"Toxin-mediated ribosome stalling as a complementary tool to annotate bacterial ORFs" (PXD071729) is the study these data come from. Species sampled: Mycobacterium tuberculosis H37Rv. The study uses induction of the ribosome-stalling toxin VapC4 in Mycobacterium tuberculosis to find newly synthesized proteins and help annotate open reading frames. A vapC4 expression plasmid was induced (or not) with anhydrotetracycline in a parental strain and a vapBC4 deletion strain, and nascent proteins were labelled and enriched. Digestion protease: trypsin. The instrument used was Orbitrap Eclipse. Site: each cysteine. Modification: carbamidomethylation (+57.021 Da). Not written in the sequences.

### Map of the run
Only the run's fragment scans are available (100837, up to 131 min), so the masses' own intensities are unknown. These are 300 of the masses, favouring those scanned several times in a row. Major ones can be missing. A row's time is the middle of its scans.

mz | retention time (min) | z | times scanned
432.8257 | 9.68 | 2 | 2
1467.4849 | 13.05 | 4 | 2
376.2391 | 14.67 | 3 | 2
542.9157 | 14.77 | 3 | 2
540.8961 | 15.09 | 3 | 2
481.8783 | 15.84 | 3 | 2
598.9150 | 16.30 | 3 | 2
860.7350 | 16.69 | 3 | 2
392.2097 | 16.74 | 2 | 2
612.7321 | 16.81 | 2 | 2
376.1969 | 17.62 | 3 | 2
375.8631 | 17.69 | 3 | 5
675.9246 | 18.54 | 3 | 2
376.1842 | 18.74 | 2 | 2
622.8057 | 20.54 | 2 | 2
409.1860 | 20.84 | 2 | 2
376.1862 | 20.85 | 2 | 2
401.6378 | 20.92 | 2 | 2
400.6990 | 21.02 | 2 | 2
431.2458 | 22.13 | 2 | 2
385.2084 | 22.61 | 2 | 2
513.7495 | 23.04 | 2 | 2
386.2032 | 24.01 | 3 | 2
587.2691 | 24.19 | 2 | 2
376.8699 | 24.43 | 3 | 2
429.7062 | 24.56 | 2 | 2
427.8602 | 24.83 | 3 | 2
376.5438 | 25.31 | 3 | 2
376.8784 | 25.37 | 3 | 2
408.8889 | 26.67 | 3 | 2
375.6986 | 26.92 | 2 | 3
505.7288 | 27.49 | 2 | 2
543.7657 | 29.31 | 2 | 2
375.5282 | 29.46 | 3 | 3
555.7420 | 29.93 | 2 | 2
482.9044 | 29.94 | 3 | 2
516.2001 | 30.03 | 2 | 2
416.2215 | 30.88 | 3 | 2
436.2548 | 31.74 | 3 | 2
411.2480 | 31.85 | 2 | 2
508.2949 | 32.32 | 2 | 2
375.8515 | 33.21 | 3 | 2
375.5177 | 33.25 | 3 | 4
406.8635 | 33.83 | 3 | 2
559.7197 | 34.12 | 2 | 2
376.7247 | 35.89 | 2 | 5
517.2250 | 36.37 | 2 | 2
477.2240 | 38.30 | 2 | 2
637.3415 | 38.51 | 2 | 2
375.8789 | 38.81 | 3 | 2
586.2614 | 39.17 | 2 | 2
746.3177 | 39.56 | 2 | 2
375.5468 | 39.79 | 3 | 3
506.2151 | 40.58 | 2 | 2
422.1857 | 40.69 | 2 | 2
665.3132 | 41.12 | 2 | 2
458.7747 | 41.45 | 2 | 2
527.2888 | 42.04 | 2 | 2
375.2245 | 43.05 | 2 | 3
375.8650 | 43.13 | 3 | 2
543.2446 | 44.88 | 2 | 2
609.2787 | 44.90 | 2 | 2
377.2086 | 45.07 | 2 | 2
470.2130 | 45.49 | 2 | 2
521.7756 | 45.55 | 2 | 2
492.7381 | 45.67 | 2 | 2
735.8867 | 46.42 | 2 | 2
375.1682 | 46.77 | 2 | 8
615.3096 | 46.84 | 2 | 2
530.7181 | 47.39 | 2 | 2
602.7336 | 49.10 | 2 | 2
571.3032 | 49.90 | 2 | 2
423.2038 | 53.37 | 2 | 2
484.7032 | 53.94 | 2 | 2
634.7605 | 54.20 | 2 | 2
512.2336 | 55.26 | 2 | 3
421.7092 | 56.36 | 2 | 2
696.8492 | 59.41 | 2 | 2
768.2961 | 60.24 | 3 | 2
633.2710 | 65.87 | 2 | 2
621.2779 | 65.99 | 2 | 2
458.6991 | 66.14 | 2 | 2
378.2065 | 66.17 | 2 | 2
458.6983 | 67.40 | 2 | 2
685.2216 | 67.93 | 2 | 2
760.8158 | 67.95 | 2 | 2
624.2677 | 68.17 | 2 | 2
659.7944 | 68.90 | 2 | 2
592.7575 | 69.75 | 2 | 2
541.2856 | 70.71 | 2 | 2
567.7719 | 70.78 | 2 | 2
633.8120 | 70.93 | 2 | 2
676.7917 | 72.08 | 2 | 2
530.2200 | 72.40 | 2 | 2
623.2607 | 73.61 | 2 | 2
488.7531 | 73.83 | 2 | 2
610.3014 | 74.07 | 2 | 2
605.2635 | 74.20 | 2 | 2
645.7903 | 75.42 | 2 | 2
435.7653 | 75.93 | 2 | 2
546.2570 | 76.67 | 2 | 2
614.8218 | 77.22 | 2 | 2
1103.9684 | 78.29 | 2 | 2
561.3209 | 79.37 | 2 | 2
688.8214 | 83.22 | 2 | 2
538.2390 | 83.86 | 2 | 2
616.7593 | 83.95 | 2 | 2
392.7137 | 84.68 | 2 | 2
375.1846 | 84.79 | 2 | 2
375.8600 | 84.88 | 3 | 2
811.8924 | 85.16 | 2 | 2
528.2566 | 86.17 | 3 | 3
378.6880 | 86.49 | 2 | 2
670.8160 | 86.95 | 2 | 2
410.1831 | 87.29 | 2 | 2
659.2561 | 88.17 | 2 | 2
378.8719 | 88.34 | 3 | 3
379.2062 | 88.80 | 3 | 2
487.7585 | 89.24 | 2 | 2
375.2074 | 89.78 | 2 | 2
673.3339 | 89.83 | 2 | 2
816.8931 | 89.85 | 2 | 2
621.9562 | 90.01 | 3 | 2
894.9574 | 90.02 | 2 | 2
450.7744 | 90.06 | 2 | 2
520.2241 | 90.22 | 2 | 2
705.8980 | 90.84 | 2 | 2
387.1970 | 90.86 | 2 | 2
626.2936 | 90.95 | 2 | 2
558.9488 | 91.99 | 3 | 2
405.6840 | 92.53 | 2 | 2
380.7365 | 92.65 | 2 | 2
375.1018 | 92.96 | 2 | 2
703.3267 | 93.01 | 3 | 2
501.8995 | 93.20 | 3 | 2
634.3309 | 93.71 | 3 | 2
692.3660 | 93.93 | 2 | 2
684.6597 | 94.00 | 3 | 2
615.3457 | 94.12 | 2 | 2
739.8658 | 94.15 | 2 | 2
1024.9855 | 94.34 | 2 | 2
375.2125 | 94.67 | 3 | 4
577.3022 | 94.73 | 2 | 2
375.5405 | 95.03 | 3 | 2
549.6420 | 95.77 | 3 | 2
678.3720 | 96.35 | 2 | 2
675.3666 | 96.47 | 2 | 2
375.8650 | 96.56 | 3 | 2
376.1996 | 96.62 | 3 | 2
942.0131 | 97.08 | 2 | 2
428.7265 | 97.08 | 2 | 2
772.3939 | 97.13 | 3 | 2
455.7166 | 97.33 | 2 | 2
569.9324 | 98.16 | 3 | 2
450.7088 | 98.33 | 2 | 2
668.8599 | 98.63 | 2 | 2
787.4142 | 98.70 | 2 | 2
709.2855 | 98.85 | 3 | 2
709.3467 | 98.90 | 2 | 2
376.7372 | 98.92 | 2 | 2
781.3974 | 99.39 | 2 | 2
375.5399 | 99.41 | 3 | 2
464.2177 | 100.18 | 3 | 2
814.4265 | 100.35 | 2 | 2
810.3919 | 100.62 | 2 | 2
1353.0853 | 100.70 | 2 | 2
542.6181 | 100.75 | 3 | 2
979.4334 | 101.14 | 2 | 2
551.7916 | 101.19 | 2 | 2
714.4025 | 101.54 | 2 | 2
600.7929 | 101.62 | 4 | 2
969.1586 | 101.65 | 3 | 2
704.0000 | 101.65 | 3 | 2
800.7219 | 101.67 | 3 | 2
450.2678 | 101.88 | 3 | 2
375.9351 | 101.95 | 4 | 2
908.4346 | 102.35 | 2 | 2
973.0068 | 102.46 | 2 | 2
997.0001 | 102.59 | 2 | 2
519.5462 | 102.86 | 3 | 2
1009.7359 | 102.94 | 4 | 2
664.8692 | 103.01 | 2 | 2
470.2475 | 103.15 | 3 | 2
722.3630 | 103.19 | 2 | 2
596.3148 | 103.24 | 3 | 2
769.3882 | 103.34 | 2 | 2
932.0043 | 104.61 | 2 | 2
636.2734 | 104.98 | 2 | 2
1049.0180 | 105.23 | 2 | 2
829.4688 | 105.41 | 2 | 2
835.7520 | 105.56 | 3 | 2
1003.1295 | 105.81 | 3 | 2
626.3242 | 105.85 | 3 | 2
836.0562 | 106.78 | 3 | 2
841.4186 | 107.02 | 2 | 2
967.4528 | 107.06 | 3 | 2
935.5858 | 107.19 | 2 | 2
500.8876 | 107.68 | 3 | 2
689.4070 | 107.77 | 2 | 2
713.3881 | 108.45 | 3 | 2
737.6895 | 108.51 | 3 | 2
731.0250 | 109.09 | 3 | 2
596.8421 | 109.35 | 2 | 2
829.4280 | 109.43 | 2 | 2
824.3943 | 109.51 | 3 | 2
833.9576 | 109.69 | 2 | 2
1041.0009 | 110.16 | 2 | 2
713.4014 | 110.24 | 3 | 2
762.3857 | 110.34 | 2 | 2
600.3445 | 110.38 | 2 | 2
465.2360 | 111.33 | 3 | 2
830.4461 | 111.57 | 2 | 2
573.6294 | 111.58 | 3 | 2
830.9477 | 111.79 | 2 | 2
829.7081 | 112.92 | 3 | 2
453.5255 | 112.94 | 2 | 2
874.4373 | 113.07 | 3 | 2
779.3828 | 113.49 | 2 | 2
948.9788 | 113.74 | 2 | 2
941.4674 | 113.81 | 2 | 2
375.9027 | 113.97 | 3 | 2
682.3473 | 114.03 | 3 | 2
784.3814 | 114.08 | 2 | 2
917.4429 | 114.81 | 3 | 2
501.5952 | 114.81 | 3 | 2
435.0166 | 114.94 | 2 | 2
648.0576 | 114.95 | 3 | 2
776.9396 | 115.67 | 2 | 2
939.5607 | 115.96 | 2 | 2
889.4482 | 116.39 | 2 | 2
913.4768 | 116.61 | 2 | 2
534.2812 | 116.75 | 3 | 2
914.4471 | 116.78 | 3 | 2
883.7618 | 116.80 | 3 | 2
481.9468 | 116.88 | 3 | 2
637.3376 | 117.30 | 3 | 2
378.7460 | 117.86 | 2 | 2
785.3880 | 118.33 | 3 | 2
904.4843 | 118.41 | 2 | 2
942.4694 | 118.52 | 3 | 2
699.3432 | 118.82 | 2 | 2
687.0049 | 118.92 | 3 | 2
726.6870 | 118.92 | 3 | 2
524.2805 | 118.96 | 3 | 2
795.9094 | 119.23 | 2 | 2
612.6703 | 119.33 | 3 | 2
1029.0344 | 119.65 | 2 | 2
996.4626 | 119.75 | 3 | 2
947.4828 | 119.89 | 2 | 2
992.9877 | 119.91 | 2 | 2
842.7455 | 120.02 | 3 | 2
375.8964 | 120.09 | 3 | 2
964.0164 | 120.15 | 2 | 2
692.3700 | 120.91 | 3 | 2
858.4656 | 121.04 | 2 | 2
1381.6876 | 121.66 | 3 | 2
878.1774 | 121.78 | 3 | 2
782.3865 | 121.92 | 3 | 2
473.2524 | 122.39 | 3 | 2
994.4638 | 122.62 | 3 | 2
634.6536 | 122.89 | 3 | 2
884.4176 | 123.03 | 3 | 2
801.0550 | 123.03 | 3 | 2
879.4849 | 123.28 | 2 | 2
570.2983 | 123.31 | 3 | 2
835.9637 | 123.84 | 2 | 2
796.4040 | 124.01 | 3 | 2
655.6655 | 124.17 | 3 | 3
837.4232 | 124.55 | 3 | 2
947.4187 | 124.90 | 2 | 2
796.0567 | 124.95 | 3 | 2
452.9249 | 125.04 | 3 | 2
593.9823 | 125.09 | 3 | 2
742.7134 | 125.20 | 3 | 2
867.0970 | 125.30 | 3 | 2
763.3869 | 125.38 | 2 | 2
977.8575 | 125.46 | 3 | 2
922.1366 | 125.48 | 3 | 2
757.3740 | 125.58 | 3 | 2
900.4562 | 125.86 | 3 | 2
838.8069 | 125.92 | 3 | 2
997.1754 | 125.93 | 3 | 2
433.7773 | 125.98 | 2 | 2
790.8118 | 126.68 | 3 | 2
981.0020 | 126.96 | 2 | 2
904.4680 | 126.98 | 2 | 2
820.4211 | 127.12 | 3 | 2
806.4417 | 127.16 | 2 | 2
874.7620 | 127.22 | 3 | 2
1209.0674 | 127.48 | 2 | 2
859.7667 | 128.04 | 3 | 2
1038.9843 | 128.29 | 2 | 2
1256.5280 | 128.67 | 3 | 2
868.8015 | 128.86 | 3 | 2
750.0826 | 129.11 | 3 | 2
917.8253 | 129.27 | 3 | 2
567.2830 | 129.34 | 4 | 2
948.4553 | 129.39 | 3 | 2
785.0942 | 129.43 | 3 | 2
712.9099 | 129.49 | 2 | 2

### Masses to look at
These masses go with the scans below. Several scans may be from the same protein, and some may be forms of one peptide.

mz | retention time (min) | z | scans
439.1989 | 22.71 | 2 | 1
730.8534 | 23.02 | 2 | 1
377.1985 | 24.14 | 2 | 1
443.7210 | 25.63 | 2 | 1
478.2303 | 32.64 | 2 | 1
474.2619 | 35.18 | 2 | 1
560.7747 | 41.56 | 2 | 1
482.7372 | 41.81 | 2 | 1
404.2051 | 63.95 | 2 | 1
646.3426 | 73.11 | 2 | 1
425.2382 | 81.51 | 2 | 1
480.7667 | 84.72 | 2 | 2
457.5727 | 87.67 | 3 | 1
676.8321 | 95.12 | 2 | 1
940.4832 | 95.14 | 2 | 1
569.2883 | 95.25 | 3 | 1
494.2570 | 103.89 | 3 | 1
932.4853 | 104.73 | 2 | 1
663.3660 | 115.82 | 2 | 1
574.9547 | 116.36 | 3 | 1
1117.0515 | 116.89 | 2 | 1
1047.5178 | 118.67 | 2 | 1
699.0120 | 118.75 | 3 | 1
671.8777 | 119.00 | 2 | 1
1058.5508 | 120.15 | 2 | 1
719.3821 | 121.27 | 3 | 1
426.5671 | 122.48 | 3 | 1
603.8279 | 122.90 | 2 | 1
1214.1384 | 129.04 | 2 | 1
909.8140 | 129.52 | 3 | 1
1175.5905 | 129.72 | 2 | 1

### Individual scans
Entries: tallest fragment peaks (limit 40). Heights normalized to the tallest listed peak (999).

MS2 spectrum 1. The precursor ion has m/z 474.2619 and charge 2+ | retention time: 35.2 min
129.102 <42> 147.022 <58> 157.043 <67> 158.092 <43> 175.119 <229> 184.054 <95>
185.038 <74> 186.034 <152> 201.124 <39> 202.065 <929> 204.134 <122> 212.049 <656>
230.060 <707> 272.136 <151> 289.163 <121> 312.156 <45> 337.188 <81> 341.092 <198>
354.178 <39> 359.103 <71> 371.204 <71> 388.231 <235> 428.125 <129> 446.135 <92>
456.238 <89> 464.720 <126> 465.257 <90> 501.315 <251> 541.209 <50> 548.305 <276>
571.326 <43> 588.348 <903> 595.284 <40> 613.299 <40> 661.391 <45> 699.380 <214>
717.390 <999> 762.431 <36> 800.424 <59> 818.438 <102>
Likeliest peptide: QGTIGSSIGK (90%)
From: Proline-rich antigen homolog (pra, P9WIM7)
Peak annotations:
- y(2) +GK, 204.134
- y(6), 548.305
- y(7) +I, 661.391
- y(8) +T, 762.431
- y(1)-H2O, 129.102
- b(7)-H2O, 613.299
- a(2), 158.092
- p-H2O++, 465.257

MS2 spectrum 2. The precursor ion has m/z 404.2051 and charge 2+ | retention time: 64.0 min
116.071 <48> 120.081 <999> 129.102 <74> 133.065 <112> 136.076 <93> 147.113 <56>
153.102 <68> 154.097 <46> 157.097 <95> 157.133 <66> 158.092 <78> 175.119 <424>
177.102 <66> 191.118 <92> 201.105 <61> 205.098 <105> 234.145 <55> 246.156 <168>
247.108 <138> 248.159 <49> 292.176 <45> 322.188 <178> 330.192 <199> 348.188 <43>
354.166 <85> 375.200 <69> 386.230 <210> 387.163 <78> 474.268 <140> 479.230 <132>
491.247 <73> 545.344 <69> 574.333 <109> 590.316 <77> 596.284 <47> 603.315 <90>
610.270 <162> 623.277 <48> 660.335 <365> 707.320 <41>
Likeliest peptide: FGEVEAR (99%)
From: 2-oxoadipate dioxygenase/decarboxylase (Rv3292, P9WL01)
Peak annotations:
- y(1) +R, 175.119
- y(2) +A, 246.156
- y(3) +E, 375.200
- y(4) +V, 474.268
- y(5) +E, 603.315
- y(6) +G, 660.335
- b(2) +FG, 205.098
- y(1)-NH3, 158.092
- a(2), 177.102
- imm F, 120.081

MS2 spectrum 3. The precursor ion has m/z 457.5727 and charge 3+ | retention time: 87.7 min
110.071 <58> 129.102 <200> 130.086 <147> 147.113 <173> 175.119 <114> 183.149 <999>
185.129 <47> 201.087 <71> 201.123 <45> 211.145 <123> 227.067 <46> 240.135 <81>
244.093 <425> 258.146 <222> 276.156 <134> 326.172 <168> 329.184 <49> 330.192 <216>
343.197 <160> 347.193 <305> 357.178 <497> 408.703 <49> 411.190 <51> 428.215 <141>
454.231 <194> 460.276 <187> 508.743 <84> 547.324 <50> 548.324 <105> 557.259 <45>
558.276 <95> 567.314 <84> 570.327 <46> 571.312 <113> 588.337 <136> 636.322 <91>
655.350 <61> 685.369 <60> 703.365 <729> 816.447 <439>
Likeliest peptide: VGVVAESGPDERR (90%)
From: NAD(P) transhydrogenase subunit alpha part 1 (pntAa, P96832)
Peak annotations:
- y(1) +R, 175.119
- y(7)++, 408.703
- y(9)++ +AE, 508.743
- y(10)++ +V, 558.276
- y(12)++ +GV, 636.322
- a(2), 129.102

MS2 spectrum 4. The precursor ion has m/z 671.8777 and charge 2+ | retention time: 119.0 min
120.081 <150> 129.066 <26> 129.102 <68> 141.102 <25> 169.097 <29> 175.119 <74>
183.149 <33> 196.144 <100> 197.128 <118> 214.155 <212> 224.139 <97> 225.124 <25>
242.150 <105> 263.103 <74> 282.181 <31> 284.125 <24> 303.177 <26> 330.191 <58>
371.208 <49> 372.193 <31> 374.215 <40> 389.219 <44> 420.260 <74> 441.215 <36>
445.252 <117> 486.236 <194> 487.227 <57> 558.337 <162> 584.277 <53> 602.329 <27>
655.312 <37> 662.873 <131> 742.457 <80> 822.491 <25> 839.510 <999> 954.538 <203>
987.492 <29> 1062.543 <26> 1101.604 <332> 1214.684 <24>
Likeliest peptide: QLFDPALLAQAR (99%)
From: 2-oxoadipate dioxygenase/decarboxylase (Rv3292, P9WL01)
Peak annotations:
- y(1) +R, 175.119
- y(3) +QA, 374.215
- y(4) +A, 445.252
- y(5) +L, 558.337
- y(7) +AL, 742.457
- y(8) +P, 839.510
- y(8)++, 420.260
- y(9) +D, 954.538
- y(10) +F, 1101.604
- y(11) +L, 1214.684
- b(2) +QL, 242.150
- b(3) +F, 389.219
- y(8)-NH3, 822.491
- b(2)-H2O, 224.139
- b(2)-NH3, 225.124
- b(3)-H2O, 371.208
- b(3)-NH3, 372.193
- b(4)-H2O, 486.236
- b(5)-NH3, 584.277
- b(6)-NH3, 655.312
- a(2), 214.155
- p-H2O++, 662.873
- internal PA-CO, 141.102
- internal PA, 169.097
- internal FD, 263.103
- internal PAL, 282.181
- internal DPA, 284.125
- imm F, 120.081

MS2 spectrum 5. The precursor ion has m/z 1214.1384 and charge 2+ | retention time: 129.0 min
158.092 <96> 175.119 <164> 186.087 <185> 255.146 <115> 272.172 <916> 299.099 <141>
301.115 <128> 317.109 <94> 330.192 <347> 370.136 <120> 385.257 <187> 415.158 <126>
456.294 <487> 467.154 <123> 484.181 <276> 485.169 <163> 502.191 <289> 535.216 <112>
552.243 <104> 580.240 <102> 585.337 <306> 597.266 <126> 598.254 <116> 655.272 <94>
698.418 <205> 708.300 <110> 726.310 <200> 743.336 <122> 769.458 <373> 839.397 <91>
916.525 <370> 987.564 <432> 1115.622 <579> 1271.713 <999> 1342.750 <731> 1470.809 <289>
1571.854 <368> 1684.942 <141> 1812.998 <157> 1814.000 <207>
Likeliest peptide: NADNSIGALTQAGVQAFALEAIPR (99%)
From: NAD(P) transhydrogenase subunit alpha part 1 (pntAa, P96832)
Peak annotations:
- y(1) +R, 175.119
- y(2) +P, 272.172
- y(3) +I, 385.257
- y(4) +A, 456.294
- y(5) +E, 585.337
- y(6) +L, 698.418
- y(7) +A, 769.458
- y(8) +F, 916.525
- y(9) +A, 987.564
- y(10) +Q, 1115.622
- y(12) +GV, 1271.713
- y(13) +A, 1342.750
- y(14) +Q, 1470.809
- y(15) +T, 1571.854
- y(16) +L, 1684.942
- y(18) +GA, 1812.998
- b(2) +NA, 186.087
- b(3) +D, 301.115
- b(4) +N, 415.158
- b(5) +S, 502.191
- b(8) +IGA, 743.336
- y(2)-NH3, 255.146
- b(5)-H2O, 484.181
- b(6)-H2O, 597.266
- b(6)-NH3, 598.254
- b(7)-NH3, 655.272
- b(8)-NH3, 726.310
- b(9)-NH3, 839.397
- a(2), 158.092
- internal DNS-H2O, 299.099
- internal DNS, 317.109
- y(18) 13C, 1814.000

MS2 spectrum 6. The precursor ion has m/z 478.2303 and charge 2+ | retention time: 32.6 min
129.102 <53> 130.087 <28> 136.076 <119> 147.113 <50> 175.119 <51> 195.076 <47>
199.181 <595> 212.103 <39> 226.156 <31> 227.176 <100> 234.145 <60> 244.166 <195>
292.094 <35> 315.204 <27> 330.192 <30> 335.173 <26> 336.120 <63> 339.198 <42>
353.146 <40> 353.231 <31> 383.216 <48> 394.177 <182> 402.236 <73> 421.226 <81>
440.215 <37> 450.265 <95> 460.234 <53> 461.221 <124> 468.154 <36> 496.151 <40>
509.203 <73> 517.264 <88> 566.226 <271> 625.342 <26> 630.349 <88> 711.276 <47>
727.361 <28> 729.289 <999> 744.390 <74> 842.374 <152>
Likeliest peptide: IIYGDCSK (99%)
From: Possible GDP-mannose 4,6-dehydratase Gca (GDP-D-mannose dehydratase) (gca, O53634)
Peak annotations:
- y(1) +K, 147.113
- y(2) +S, 234.145
- y(3) +C, 394.177
- y(4) +D, 509.203
- y(5) +G, 566.226
- y(6) +Y, 729.289
- y(7) +I, 842.374
- b(2) +II, 227.176
- y(1)-H2O, 129.102
- y(1)-NH3, 130.087
- y(6)-H2O, 711.276
- a(2), 199.181
- internal YGD, 336.120
- internal YGDC, 496.151
- imm Y, 136.076
Probably co-isolated: NPNLDSAPK, charge 2, m/z 478.25; its peaks: b(2) 212.103, y(2) 244.166, y(3) 315.204, y(4) 402.236, y(5) 517.264, y(6) 630.349, y(7) 744.390

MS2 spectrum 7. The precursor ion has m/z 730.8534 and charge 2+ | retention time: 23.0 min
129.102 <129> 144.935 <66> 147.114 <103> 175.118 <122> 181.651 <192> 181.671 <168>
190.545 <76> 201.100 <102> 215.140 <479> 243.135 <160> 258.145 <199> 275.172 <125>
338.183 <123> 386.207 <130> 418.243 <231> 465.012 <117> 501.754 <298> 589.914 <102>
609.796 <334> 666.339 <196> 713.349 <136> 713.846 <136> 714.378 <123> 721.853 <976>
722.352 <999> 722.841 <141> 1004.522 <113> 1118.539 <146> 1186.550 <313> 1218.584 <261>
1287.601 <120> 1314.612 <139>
Likeliest peptide: ELTDDERAQQQK (90%)
From: NAD(P) transhydrogenase subunit alpha part 1 (pntAa, P96832)
Peak annotations:
- y(1) +K, 147.114
- y(2) +Q, 275.172
- y(8)++, 501.754
- y(10) +TD, 1218.584
- y(10)++, 609.796
- y(11)++ +L, 666.339
- b(2) +EL, 243.135
- b(10), 1186.550
- b(11) +Q, 1314.612
- y(1)-H2O, 129.102
- y(2)-NH3, 258.145
- y(3)-NH3, 386.207
- a(2), 215.140
- p-H2O++, 721.853
- p-NH3++, 722.352

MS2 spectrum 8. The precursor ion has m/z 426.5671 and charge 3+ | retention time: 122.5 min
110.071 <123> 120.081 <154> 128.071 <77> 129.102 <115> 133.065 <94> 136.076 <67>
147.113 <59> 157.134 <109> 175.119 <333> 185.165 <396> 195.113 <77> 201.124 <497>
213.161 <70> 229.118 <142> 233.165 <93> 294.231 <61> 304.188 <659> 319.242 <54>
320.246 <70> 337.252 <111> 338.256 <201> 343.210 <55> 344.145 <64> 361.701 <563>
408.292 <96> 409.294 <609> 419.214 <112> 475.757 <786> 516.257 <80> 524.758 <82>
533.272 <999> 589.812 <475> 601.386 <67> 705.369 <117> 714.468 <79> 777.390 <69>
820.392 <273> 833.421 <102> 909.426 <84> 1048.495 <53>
Likeliest peptide: VLDIDDLYRR (99%)
From: 2-oxoadipate dioxygenase/decarboxylase (Rv3292, P9WL01)
Peak annotations:
- y(1) +R, 175.119
- y(4)++ +LYR, 304.188
- y(5)++ +D, 361.701
- y(6)++ +D, 419.214
- y(7)++ +I, 475.757
- y(8)++ +D, 533.272
- y(9)++ +L, 589.812
- b(2) +VL, 213.161
- y(5)-NH3, 705.369
- y(6)-NH3, 820.392
- y(8)-NH3++, 524.758
- a(2), 185.165
- internal LD-CO, 201.124
- internal LD, 229.118
- internal DID, 344.145
- imm Y, 136.076

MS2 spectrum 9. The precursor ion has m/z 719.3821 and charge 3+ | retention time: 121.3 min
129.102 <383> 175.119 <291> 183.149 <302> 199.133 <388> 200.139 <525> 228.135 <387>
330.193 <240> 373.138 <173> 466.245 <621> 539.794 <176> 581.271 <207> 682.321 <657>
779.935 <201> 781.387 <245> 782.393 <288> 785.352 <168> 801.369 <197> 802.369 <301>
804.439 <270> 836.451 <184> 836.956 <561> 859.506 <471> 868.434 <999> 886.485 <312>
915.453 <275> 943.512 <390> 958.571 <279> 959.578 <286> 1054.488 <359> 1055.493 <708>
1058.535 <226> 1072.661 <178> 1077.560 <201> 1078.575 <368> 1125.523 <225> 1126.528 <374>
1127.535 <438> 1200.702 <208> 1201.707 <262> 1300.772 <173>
Likeliest peptide: FKVVSETTGQPIGFGM[Oxidation]SVVR with an M+1 precursor (60%)
From: Proline-rich antigen homolog (pra, P9WIM7), if the peptide is right
Peak annotations:
- y(1) +R, 175.119
- y(8), 868.434
- y(10) +PI, 1078.575
- y(10)++, 539.794
- b(10), 1077.560
- y(8)-CH4SO, 804.439
- b(9)-H2O++, 466.245

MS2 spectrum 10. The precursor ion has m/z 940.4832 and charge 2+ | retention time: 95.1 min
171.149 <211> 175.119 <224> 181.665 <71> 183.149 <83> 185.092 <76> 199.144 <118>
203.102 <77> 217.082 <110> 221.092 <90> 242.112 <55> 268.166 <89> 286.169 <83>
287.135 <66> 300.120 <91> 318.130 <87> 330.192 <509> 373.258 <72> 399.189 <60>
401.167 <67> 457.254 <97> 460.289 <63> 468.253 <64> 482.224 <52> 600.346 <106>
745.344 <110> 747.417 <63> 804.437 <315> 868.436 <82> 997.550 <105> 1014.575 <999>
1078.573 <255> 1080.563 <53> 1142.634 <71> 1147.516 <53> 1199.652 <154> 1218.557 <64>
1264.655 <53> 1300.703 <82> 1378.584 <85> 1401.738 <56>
Likeliest peptide: VVSETTGQPIGFGM[Oxidation]SVVR (90%)
From: Proline-rich antigen homolog (pra, P9WIM7)
Peak annotations:
- y(1) +R, 175.119
- y(3) +VV, 373.258
- y(4) +S, 460.289
- y(8), 868.436
- y(10) +PI, 1078.573
- b(2) +VV, 199.144
- y(6)-CH4SO, 600.346
- y(7)-CH4SO, 747.417
- y(8)-CH4SO, 804.437
- y(10)-CH4SO, 1014.575
- y(11)-CH4SO, 1142.634
- y(12)-CH4SO, 1199.652
- y(13)-CH4SO, 1300.703
- b(3)-H2O, 268.166
- a(2), 171.149
- internal TGQ, 287.135
- internal SET-H2O, 300.120
- internal SET, 318.130
Probably co-isolated: YGLVACASSLDQGGPCAR, charge 2, m/z 941.43; its peaks: b(2) 221.092, y(7) 745.344, y(11) 1147.516, y(12) 1218.557, y(13) 1378.584

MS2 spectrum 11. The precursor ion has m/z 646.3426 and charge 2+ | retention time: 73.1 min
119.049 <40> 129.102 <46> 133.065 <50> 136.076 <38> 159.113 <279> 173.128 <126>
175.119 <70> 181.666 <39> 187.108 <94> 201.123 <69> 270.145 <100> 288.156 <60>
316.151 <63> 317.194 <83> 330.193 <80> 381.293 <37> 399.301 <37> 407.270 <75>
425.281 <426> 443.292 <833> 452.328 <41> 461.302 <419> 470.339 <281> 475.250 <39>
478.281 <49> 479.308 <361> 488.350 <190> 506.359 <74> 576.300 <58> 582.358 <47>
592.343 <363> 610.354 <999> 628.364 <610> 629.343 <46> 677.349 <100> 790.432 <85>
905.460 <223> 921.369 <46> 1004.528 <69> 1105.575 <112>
Likeliest peptide: SVTVDLTTEQAK (99%)
From: Probable fatty acyl-CoA transferase Rv3272 (Rv3272, P96877)
Peak annotations:
- y(4), 475.250
- y(5) +T, 576.300
- y(6) +T, 677.349
- y(7) +L, 790.432
- y(8) +D, 905.460
- y(9) +V, 1004.528
- y(10) +T, 1105.575
- b(2) +SV, 187.108
- b(3) +T, 288.156
- y(1)-H2O, 129.102
- y(2)-NH3, 201.123
- b(3)-H2O, 270.145
- a(2), 159.113

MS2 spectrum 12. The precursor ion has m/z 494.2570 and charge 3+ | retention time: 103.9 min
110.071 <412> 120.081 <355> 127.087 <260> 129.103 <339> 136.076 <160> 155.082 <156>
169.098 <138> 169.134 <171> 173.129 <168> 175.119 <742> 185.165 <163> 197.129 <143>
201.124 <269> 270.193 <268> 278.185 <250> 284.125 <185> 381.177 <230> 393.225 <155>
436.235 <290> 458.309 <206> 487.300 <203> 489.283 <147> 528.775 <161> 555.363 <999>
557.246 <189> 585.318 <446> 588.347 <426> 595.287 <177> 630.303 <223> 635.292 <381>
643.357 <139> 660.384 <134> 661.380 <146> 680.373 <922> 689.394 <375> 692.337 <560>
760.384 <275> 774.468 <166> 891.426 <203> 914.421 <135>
Likeliest peptide: KGVGFATQPSDAFR (90%)
From: Probable fatty acyl-CoA transferase Rv3272 (Rv3272, P96877)
Peak annotations:
- y(1) +R, 175.119
- y(3) +AF, 393.225
- y(5) +SD, 595.287
- y(6) +P, 692.337
- b(5), 489.283
- b(2)-NH3, 169.098
- b(7)-H2O, 643.357
- imm F, 120.081
Probably co-isolated: RLPPTDLTTAQLR, charge 3, m/z 494.62; its peaks: b(2) 270.193, y(4) 487.300, y(5) 588.347, b(6) 680.373, y(6) 689.394

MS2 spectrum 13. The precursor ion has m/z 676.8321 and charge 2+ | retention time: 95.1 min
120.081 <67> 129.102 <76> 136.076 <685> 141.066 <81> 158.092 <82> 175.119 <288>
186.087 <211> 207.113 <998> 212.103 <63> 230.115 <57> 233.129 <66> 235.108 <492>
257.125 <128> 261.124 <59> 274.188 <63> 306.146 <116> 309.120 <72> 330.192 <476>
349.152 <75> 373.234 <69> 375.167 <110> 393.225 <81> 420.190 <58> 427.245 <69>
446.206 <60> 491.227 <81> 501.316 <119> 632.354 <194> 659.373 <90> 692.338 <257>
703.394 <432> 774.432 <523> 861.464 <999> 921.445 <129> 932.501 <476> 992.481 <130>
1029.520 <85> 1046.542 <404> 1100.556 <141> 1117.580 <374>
Against scan 12, the neutral mass is about 128.10 Da lighter. Shared peaks include scan 12's y(1), y(3) and y(6).
Likeliest peptide: GVGFATQPSDAFR (90%)
From: Probable fatty acyl-CoA transferase Rv3272 (Rv3272, P96877)
Peak annotations:
- y(1) +R, 175.119
- y(3) +AF, 393.225
- y(6) +PSD, 692.338
- y(8) +TQ, 921.445
- y(9) +A, 992.481
- y(1)-NH3, 158.092
- y(4)-NH3, 491.227
- a(2), 129.102
- imm F, 120.081
Probably co-isolated: AYANASAAMNLVR, charge 2, m/z 676.34; its peaks: b(2) 235.108, y(2) 274.188, b(3) 306.146, b(4) 420.190, y(4) 501.316, y(5) 632.354, y(6) 703.394, y(7) 774.432, y(8) 861.464, y(9) 932.501, y(10) 1046.542, y(11) 1117.580

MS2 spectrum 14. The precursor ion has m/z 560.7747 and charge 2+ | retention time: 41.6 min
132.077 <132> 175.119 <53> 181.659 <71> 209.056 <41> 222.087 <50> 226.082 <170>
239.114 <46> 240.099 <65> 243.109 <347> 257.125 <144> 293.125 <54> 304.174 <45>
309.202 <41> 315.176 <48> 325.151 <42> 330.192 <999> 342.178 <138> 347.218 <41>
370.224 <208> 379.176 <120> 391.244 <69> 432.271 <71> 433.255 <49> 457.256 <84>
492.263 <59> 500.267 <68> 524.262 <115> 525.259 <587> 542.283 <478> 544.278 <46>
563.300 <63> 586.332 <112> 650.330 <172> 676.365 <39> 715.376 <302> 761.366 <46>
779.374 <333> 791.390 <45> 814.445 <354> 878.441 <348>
Likeliest peptide: NQVESAIGM[Oxidation]R (99%)
From: ATP synthase subunit a (atpB, P9WPV7)
Peak annotations:
- y(1) +R, 175.119
- y(3) +GM[Oxidation], 379.176
- y(4) +I, 492.263
- y(5) +A, 563.300
- y(6) +S, 650.330
- y(7) +E, 779.374
- y(8) +V, 878.441
- b(2) +NQ, 243.109
- b(3) +V, 342.178
- y(3)-CH4SO, 315.176
- y(6)-CH4SO, 586.332
- y(7)-CH4SO, 715.376
- y(7)-H2O, 761.366
- y(8)-CH4SO, 814.445
- b(2)-NH3, 226.082
- b(3)-NH3, 325.151

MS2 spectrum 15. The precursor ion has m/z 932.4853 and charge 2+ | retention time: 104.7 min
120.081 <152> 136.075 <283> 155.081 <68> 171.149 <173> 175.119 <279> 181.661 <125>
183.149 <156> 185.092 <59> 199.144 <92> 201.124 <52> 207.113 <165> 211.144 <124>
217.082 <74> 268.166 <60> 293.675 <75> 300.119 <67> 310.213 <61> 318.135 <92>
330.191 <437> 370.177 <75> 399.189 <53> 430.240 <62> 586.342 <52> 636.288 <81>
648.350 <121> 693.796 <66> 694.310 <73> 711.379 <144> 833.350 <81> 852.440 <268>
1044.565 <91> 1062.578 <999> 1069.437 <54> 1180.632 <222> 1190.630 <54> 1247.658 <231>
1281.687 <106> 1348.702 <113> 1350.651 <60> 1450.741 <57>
Compared with scan 10, this peptide measures about 16.00 Da lighter. Shared peaks include scan 10's b(2) and y(1). Moved by the same mass: that scan's y(8) to 852.440, y(10) to 1062.578.
Likeliest peptide: VVSETTGQPIGFGMSVVR (90%)
From: Proline-rich antigen homolog (pra, P9WIM7)
Peak annotations:
- y(1) +R, 175.119
- y(6), 648.350
- y(8) +GF, 852.440
- y(10) +PI, 1062.578
- y(11) +Q, 1190.630
- y(12) +G, 1247.658
- y(13) +T, 1348.702
- b(2) +VV, 199.144
- y(10)-H2O, 1044.565
- b(3)-H2O, 268.166
- a(2), 171.149
- internal PI-CO, 183.149
- internal PI, 211.144
- internal SE, 217.082
- imm F, 120.081

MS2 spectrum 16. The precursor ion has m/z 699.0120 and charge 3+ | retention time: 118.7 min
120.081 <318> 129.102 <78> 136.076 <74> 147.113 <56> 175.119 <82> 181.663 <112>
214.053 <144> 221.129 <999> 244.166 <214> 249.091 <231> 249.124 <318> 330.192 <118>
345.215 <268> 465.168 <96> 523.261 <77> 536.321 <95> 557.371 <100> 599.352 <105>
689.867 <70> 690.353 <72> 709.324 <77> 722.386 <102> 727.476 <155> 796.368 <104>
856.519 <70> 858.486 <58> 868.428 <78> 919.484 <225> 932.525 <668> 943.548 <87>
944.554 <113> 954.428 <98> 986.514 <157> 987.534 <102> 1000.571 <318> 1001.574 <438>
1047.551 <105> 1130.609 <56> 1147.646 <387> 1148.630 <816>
Likeliest peptide: SVGAQWLDLGISASGEGGYAR with an M+1 precursor (65%)
From: NAD(P) transhydrogenase subunit alpha part 1 (pntAa, P96832), if the peptide is right
Peak annotations:
- y(1) +R, 175.119
- y(5), 523.261
- y(7) +GE, 709.324
- y(8) +S, 796.368
- y(10) +SA, 954.428
- imm Y, 136.076

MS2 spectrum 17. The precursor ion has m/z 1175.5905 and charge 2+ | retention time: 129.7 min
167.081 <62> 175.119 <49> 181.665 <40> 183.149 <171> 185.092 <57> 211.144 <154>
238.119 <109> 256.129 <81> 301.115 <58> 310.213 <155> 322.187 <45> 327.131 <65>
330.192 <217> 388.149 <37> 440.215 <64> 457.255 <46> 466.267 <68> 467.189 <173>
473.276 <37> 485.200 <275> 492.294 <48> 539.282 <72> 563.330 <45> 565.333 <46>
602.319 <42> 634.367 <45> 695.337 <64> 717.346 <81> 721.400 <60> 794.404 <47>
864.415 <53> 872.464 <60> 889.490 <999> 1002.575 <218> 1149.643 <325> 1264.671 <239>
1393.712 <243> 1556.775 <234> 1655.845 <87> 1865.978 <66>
Likeliest peptide: GGDPSAPIVYEDFLPASAAGIFR (99%)
From: 2-oxoadipate dioxygenase/decarboxylase (Rv3292, P9WL01)
Peak annotations:
- y(1) +R, 175.119
- y(2) +F, 322.187
- y(4) +GI, 492.294
- y(5) +A, 563.330
- y(6) +A, 634.367
- y(7) +S, 721.400
- y(9) +PA, 889.490
- y(10) +L, 1002.575
- y(11) +F, 1149.643
- y(12) +D, 1264.671
- y(13) +E, 1393.712
- y(14) +Y, 1556.775
- y(15) +V, 1655.845
- y(17) +PI, 1865.978
- b(4), 327.131
- b(6) +SA, 485.200
- b(8) +PI, 695.337
- b(9) +V, 794.404
- y(9)-NH3, 872.464
- b(6)-H2O, 467.189
- internal PS-H2O, 167.081
- internal PI-CO, 183.149
- internal PS, 185.092
- internal PI, 211.144
- internal PSA-H2O, 238.119
- internal PSA, 256.129
- internal PIV, 310.213
- internal PSAPI, 466.267
- internal PIVY, 473.276
- internal PSAPIV, 565.333
- internal PIVYE, 602.319
- internal PIVYED, 717.346

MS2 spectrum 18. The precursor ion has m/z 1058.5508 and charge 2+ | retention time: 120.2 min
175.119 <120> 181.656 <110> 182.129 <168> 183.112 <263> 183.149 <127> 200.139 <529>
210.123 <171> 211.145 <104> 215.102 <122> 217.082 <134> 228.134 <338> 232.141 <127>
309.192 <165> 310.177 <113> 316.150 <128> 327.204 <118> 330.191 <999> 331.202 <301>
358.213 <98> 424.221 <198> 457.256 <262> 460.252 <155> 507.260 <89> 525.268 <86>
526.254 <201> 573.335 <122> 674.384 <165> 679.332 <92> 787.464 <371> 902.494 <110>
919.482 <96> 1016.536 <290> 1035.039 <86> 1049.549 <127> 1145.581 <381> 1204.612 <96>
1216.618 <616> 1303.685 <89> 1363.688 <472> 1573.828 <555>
Likeliest peptide: QVVDTPLFAENDLTLEVGR (99%)
From: Probable fatty acyl-CoA transferase Rv3272 (Rv3272, P96877)
Peak annotations:
- y(1) +R, 175.119
- y(2) +G, 232.141
- y(4) +EV, 460.252
- y(5) +L, 573.335
- y(6) +T, 674.384
- y(7) +L, 787.464
- y(8) +D, 902.494
- y(9) +N, 1016.536
- y(10) +E, 1145.581
- y(11) +A, 1216.618
- y(12) +F, 1363.688
- y(14) +PL, 1573.828
- b(2) +QV, 228.134
- b(3) +V, 327.204
- b(2)-H2O, 210.123
- b(3)-H2O, 309.192
- b(3)-NH3, 310.177
- b(4)-H2O, 424.221
- b(5)-H2O, 525.268
- b(5)-NH3, 526.254
- a(2), 200.139
- p-H2O++, 1049.549
- internal PL-CO, 183.149
- internal PL, 211.145
- internal VD, 215.102
- internal DT, 217.082
- internal VDT, 316.150
- internal PLF, 358.213

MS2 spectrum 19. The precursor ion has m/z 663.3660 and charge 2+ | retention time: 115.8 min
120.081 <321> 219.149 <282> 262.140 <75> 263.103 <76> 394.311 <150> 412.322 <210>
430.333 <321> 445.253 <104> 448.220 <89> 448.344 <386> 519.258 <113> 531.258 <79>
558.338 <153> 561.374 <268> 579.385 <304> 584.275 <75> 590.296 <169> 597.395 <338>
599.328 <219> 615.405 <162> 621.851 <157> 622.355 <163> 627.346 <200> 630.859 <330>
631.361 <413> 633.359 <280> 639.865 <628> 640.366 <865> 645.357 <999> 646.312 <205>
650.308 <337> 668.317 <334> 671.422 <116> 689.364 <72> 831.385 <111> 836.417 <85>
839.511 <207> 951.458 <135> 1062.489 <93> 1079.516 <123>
Compared with scan 4, this peptide measures about 17.02 Da lighter. Recurring here: scan 4's y(4), y(5) and y(8).
Likeliest peptide: [Gln->pyro-Glu]-QLFDPALLAQAR (90%)
From: 2-oxoadipate dioxygenase/decarboxylase (Rv3292, P9WL01)
Peak annotations:
- y(4), 445.253
- y(5) +L, 558.338
- y(6) +L, 671.422
- y(8) +PA, 839.511
- b(5), 584.275
- imm F, 120.081
Probably co-isolated: FVQDFVAAWDK, charge 2, m/z 663.33; its peaks: y(2) 262.140, y(3) 448.220, y(4) 519.258, y(5) 590.296, y(6) 689.364, y(8) 951.458, y(9) 1079.516

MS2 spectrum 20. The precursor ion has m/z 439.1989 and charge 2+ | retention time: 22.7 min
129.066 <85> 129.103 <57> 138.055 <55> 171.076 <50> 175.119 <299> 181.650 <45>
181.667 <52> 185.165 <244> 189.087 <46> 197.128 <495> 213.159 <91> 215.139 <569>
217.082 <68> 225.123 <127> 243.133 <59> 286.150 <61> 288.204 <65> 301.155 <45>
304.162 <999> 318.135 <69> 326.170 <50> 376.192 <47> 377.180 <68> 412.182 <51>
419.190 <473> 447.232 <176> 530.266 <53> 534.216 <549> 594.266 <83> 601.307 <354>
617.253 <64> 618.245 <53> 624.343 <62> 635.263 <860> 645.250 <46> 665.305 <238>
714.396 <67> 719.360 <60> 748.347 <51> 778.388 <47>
Relative to scan 7, this peptide measures about 583.31 Da lighter. Recurring here: scan 7's b(2). Shifted by that mass, divided by the ion's charge: scan 7's y(10) to 635.263 (y(5) here), y(10)++ to 318.135 (y(5)++ here).
Likeliest peptide: ELTDDER (99%)
From: NAD(P) transhydrogenase subunit alpha part 1 (pntAa, P96832)
Peak annotations:
- y(1) +R, 175.119
- y(2) +E, 304.162
- y(3) +D, 419.190
- y(4) +D, 534.216
- y(5) +T, 635.263
- y(5)++, 318.135
- y(6) +L, 748.347
- b(2) +EL, 243.133
- y(2)-H2O, 286.150
- y(5)-H2O, 617.253
- b(2)-H2O, 225.123
- b(3)-H2O, 326.170
- a(2), 215.139
- internal TD-CO, 189.087
- internal TD, 217.082

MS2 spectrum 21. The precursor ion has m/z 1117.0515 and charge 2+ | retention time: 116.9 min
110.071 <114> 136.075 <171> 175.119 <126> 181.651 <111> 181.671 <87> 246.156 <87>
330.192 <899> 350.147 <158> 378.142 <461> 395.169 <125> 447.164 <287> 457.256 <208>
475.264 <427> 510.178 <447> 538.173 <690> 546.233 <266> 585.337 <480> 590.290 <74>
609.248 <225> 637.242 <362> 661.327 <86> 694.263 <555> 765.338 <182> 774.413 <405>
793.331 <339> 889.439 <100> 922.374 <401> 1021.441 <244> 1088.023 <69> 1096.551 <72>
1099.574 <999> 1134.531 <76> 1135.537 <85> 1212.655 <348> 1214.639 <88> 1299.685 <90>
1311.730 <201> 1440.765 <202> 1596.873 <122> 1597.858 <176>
Likeliest peptide: [Gln->pyro-Glu]-QEHCVGVEVLPLDLADTQAR (99%)
From: Possible ketoacyl reductase (Rv1544, Q10782)
Peak annotations:
- y(1) +R, 175.119
- y(2) +A, 246.156
- y(4) +TQ, 475.264
- y(5) +D, 590.290
- y(6) +A, 661.327
- y(7) +L, 774.413
- y(8) +D, 889.439
- y(10) +PL, 1099.574
- y(11) +L, 1212.655
- y(12) +V, 1311.730
- y(13) +E, 1440.765
- y(15) +GV, 1596.873
- b(3) +[Gln->pyro-Glu]-QEH, 378.142
- b(4) +C, 538.173
- b(5) +V, 637.242
- b(6) +G, 694.263
- b(7) +V, 793.331
- b(8) +E, 922.374
- b(9) +V, 1021.441
- b(10) +L, 1134.531
- y(4)-H2O, 457.256
- a(3), 350.147
- a(4), 510.178
- a(5), 609.248
- a(7), 765.338
- imm H, 110.071
- b(10) 13C, 1135.537

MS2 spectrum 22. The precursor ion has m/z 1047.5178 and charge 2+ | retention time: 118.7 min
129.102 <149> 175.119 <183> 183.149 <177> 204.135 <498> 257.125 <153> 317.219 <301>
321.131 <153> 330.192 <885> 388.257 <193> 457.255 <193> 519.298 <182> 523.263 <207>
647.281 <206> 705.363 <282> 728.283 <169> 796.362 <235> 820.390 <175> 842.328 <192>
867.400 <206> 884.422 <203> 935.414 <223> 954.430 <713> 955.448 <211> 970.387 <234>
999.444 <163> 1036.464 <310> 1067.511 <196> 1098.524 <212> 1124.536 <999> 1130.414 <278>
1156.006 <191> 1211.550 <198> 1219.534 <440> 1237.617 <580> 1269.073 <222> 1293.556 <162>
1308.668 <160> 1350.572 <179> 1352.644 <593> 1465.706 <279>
Likeliest peptide: SVGAQWLDLGISASGEGGYAR (99%)
From: NAD(P) transhydrogenase subunit alpha part 1 (pntAa, P96832)
Peak annotations:
- y(1) +R, 175.119
- y(5), 523.263
- y(8) +SGE, 796.362
- y(9) +A, 867.400
- y(10) +S, 954.430
- y(11) +I, 1067.511
- y(12) +G, 1124.536
- y(13) +L, 1237.617
- y(14) +D, 1352.644
- internal GAQ, 257.125
Probably co-isolated: SNHGTCANQCPIVDAGDRVEAGQVIADGPCTDDGEMALGK, charge 4, m/z 1047.21; its peaks: y(2) 204.135, y(3) 317.219, y(4) 388.257, y(5) 519.298, y(7) 705.363, b(7) 728.283, y(8) 820.390, y(9) 935.414, b(9) 970.387, y(10) 1036.464, b(10) 1130.414, y(13) 1350.572

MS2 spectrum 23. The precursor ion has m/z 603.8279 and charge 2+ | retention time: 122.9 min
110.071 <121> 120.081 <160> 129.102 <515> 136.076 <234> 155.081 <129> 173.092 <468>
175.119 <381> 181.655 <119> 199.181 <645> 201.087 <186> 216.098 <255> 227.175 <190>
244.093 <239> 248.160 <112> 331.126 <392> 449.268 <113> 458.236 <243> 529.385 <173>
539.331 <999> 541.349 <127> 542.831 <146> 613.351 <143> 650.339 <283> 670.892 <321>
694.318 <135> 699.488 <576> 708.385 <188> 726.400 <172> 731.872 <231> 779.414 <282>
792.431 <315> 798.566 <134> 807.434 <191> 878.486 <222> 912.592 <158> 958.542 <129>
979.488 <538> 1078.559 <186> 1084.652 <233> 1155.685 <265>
Likeliest peptide: KVGDALSDFVR (90%)
From: Possible GDP-mannose 4,6-dehydratase Gca (GDP-D-mannose dehydratase) (gca, O53634)
Peak annotations:
- y(1) +R, 175.119
- y(7), 807.434
- y(9) +GD, 979.488
- y(10) +V, 1078.559
- b(9)-H2O++, 458.236
- imm F, 120.081

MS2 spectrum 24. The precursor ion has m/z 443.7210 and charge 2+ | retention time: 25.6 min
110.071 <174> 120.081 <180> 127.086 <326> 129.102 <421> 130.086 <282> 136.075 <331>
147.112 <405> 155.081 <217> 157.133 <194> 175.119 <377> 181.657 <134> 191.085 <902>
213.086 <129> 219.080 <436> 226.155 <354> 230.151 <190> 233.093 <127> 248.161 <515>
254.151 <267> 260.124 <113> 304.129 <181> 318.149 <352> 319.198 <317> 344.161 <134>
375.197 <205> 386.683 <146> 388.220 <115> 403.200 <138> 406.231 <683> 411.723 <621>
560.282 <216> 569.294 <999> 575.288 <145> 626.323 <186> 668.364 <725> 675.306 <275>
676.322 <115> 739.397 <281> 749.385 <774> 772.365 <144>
Likeliest peptide: M[Oxidation]AVYSATK (99%)
From: Possible ketoacyl reductase (Rv1544, Q10782)
Peak annotations:
- y(1) +K, 147.112
- y(2) +T, 248.161
- y(3) +A, 319.198
- y(4) +S, 406.231
- y(5) +Y, 569.294
- y(6) +V, 668.364
- y(7) +A, 739.397
- b(2) +M[Oxidation]A, 219.080
- b(3) +V, 318.149
- y(1)-H2O, 129.102
- y(1)-NH3, 130.086
- y(2)-H2O, 230.151
- y(4)-H2O, 388.220
- b(2)-CH4SO, 155.081
- b(3)-CH4SO, 254.151
- a(2), 191.085
- p-CH4SO++, 411.723
- internal SAT, 260.124
- imm Y, 136.075

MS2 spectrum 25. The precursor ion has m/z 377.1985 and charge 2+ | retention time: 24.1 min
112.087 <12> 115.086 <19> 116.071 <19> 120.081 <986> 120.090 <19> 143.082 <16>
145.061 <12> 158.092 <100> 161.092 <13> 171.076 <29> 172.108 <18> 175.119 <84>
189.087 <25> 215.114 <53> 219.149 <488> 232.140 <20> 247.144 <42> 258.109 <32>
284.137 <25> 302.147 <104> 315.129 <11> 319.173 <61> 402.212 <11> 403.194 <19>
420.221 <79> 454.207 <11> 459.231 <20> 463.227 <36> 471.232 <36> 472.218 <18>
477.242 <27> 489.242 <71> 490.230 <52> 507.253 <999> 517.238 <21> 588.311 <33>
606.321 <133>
Likeliest peptide: FVSTSGR (99%)
From: Possible ketoacyl reductase (Rv1544, Q10782)
Peak annotations:
- y(1) +R, 175.119
- y(2) +G, 232.140
- y(3) +S, 319.173
- y(4) +T, 420.221
- y(5) +S, 507.253
- y(6) +V, 606.321
- b(2) +FV, 247.144
- y(1)-NH3, 158.092
- y(2)-NH3, 215.114
- y(3)-NH3, 302.147
- y(4)-H2O, 402.212
- y(4)-NH3, 403.194
- y(5)-H2O, 489.242
- y(5)-NH3, 490.230
- y(6)-H2O, 588.311
- a(2), 219.149
- internal SG, 145.061
- internal ST-CO, 161.092
- internal ST-H2O, 171.076
- internal ST, 189.087
- imm R-NH3, 112.087
- imm F, 120.081

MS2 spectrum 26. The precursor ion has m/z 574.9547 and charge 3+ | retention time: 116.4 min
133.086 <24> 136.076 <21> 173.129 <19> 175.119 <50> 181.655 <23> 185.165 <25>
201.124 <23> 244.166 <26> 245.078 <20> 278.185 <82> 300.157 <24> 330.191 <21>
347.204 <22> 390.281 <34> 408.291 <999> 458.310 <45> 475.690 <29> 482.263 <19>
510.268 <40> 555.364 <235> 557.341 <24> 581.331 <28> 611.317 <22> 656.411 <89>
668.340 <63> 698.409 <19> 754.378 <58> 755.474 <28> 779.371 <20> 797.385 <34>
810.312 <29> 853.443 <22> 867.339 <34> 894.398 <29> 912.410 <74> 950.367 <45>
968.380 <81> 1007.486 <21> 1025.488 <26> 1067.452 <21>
Likeliest peptide: M[Oxidation]FRDEDGTVTPGILR (99%)
From: 2-oxoadipate dioxygenase/decarboxylase (Rv3292, P9WL01)
Peak annotations:
- y(1) +R, 175.119
- y(4) +GIL, 458.310
- y(5) +P, 555.364
- y(5)++, 278.185
- y(6) +T, 656.411
- y(7) +V, 755.474
- b(6), 810.312
- b(7) +G, 867.339
- b(8) +T, 968.380
- b(9) +V, 1067.452
- b(8)-H2O, 950.367
- b(8)-H2O++, 475.690

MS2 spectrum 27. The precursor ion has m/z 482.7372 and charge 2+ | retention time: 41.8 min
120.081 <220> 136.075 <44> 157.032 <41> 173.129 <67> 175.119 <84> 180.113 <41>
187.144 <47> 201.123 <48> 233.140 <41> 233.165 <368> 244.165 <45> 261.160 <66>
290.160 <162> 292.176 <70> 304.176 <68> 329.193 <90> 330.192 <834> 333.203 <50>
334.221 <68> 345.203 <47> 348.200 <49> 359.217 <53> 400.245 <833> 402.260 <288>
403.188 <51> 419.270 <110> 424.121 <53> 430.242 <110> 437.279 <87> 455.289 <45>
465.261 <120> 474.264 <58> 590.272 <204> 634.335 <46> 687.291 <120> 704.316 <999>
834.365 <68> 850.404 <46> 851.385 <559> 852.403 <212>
Likeliest peptide: IFNCTGPR (99%)
From: Possible GDP-mannose 4,6-dehydratase Gca (GDP-D-mannose dehydratase) (gca, O53634)
Peak annotations:
- y(1) +R, 175.119
- y(3) +GP, 329.193
- y(4) +T, 430.242
- y(5) +C, 590.272
- y(6) +N, 704.316
- y(7) +F, 851.385
- b(2) +IF, 261.160
- y(6)-NH3, 687.291
- y(7)-NH3, 834.365
- a(2), 233.165
- imm F, 120.081

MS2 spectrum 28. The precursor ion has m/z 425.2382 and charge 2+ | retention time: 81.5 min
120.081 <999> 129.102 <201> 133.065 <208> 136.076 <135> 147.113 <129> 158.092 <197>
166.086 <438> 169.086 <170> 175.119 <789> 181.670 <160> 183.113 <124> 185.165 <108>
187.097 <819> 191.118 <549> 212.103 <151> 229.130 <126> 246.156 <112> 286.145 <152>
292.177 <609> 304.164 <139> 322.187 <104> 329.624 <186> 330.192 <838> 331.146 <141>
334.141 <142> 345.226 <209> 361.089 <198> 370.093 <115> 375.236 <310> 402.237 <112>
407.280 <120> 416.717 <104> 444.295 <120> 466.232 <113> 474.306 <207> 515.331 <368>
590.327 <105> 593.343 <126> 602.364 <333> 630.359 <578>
Likeliest peptide: no confident match
Some peaks fit a peptide that may have been co-isolated: AFDAVVAR, charge 2, m/z 424.74; its peaks: y(1) 175.119, y(2) 246.156, b(3) 334.141, y(3) 345.226, y(4) 444.295, y(5) 515.331, y(6) 630.359

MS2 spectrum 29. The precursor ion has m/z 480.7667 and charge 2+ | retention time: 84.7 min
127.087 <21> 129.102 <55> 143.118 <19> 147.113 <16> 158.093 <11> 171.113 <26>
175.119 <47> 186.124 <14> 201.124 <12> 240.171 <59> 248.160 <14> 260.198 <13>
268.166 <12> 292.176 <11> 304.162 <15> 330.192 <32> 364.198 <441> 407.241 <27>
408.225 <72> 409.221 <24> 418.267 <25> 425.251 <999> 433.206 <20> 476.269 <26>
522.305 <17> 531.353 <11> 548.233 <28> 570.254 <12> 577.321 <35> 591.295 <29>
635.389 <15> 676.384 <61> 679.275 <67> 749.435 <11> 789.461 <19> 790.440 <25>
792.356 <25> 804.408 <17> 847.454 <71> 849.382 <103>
Likeliest peptide: NPNLIYAR (90%)
From: Probable fatty acyl-CoA transferase Rv3272 (Rv3272, P96877)
Peak annotations:
- y(1) +R, 175.119
- y(3) +YA, 409.221
- y(4) +I, 522.305
- y(5) +L, 635.389
- y(6) +N, 749.435
- y(1)-NH3, 158.093
Probably co-isolated: IGIMDEER, charge 2, m/z 481.74; its peaks: b(2) 171.113, y(2) 304.162, y(3) 433.206, y(4) 548.233, y(5) 679.275, y(6) 792.356, y(7) 849.382

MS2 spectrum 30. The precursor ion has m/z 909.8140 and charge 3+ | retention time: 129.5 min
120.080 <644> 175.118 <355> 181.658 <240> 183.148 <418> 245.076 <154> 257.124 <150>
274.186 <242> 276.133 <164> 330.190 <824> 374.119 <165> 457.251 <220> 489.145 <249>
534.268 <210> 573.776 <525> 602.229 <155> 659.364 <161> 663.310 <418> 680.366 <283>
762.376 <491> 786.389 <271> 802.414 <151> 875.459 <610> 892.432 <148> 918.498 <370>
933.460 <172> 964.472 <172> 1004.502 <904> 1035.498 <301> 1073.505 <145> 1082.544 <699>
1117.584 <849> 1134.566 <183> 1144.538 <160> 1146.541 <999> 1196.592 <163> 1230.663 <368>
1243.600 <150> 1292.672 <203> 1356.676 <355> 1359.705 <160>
Likeliest peptide: GAGAVLNIASIAGFQPIPYM[Oxidation]AVYSATK with an M+1 precursor (35%)
From: Possible ketoacyl reductase (Rv1544, Q10782), if the peptide is right
Peak annotations:
- y(10), 1146.541
- y(10)++, 573.776
- y(12) +PI, 1356.676
- b(4), 257.124
- imm F, 120.080

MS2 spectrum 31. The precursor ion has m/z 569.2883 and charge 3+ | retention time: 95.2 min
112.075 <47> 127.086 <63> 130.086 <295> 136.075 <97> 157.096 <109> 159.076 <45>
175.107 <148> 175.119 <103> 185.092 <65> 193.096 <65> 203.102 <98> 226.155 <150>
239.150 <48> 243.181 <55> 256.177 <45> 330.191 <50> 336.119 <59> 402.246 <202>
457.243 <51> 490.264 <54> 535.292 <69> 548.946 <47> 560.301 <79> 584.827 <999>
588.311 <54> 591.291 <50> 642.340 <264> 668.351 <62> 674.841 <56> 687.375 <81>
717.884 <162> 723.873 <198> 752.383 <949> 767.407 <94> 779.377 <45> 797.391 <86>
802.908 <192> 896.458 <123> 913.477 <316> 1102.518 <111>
Likeliest peptide: TTGYDVRPEVADQVR (99%)
From: NAD(P) transhydrogenase subunit alpha part 1 (pntAa, P96832)
Peak annotations:
- y(1) +R, 175.119
- y(3) +QV, 402.246
- y(5) +AD, 588.311
- y(6) +V, 687.375
- y(8) +PE, 913.477
- y(8)++, 457.243
- y(9)++ +R, 535.292
- y(10)++ +V, 584.827
- y(11)++ +D, 642.340
- y(12)++ +Y, 723.873
- y(13)++ +G, 752.383
- y(14)++ +T, 802.908
- b(2) +TT, 203.102
- y(2)-H2O, 256.177
- b(2)-H2O, 185.092
- a(2), 175.107
- internal TG, 159.076
- internal GYD, 336.119
- imm Y, 136.075

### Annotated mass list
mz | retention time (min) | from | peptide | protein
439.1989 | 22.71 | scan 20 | ELTDDER | pntAa
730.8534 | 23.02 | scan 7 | ELTDDERAQQQK | pntAa
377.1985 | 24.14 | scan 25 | FVSTSGR | Possible ketoacyl reductase (Q10782)
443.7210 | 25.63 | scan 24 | M[Oxidation]AVYSATK | Possible ketoacyl reductase (Q10782)
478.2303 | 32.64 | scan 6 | IIYGDCSK | gca
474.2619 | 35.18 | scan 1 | QGTIGSSIGK | pra
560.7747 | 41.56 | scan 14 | NQVESAIGM[Oxidation]R | atpB
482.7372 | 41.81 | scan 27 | IFNCTGPR | gca
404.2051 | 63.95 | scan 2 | FGEVEAR | Rv3292
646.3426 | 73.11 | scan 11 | SVTVDLTTEQAK | Rv3272
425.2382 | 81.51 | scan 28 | unknown | -
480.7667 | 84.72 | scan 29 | NPNLIYAR | Rv3272
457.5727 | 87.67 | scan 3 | VGVVAESGPDERR | pntAa
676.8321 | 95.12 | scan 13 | GVGFATQPSDAFR | Rv3272
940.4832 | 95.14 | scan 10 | VVSETTGQPIGFGM[Oxidation]SVVR | pra
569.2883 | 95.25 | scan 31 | TTGYDVRPEVADQVR | pntAa
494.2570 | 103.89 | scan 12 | KGVGFATQPSDAFR | Rv3272
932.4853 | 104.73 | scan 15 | VVSETTGQPIGFGMSVVR | pra
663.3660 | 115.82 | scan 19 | [Gln->pyro-Glu]-QLFDPALLAQAR | Rv3292
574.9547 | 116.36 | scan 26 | M[Oxidation]FRDEDGTVTPGILR | Rv3292
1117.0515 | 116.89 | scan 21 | [Gln->pyro-Glu]-QEHCVGVEVLPLDLADTQAR | Possible ketoacyl reductase (Q10782)
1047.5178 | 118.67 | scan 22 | SVGAQWLDLGISASGEGGYAR | pntAa
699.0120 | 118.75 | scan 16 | SVGAQWLDLGISASGEGGYAR with an M+1 precursor (uncertain) | pntAa, if the peptide is right
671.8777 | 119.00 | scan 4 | QLFDPALLAQAR | Rv3292
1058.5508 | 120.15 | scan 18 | QVVDTPLFAENDLTLEVGR | Rv3272
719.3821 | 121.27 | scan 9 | FKVVSETTGQPIGFGM[Oxidation]SVVR with an M+1 precursor (uncertain) | pra, if the peptide is right
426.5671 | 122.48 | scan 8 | VLDIDDLYRR | Rv3292
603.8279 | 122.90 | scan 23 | KVGDALSDFVR | gca
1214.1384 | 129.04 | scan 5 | NADNSIGALTQAGVQAFALEAIPR | pntAa
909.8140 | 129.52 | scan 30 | GAGAVLNIASIAGFQPIPYM[Oxidation]AVYSATK with an M+1 precursor (only a guess) | Possible ketoacyl reductase (Q10782), if the peptide is right
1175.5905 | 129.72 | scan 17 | GGDPSAPIVYEDFLPASAAGIFR | Rv3292

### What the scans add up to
- Scans 1, 10 and 15: 2 peptides of Proline-rich antigen homolog (pra, P9WIM7). These scans cover residues 168-177 and 184-201 of its 240 residues. Scan 9 may belong here too.
- Scans 2, 4, 8, 17, 19 and 26: 5 peptides of 2-oxoadipate dioxygenase/decarboxylase (Rv3292, P9WL01). These scans cover residues 155-166, 230-239, 277-291, 294-300 and 346-368 of its 415 residues.
- Scans 3, 5, 7, 20, 22 and 31: 6 peptides of NAD(P) transhydrogenase subunit alpha part 1 (pntAa, P96832). These scans cover residues 11-23, 102-125 and 196-243 of its 366 residues. Scan 16 may belong here too.
- Scans 6, 23 and 27: 3 peptides of Possible GDP-mannose 4,6-dehydratase Gca (GDP-D-mannose dehydratase) (gca, O53634). These scans cover residues 169-187 and 277-284 of its 318 residues.
- Scans 11, 12, 13, 18 and 29: 5 peptides of Probable fatty acyl-CoA transferase Rv3272 (Rv3272, P96877). These scans cover residues 75-86, 122-129, 242-255 and 337-355 of its 394 residues.
- Scans 21, 24 and 25: 3 peptides of Possible ketoacyl reductase (Rv1544, Q10782). These scans cover residues 55-74, 154-161 and 238-244 of its 267 residues. Scan 30 may belong here too.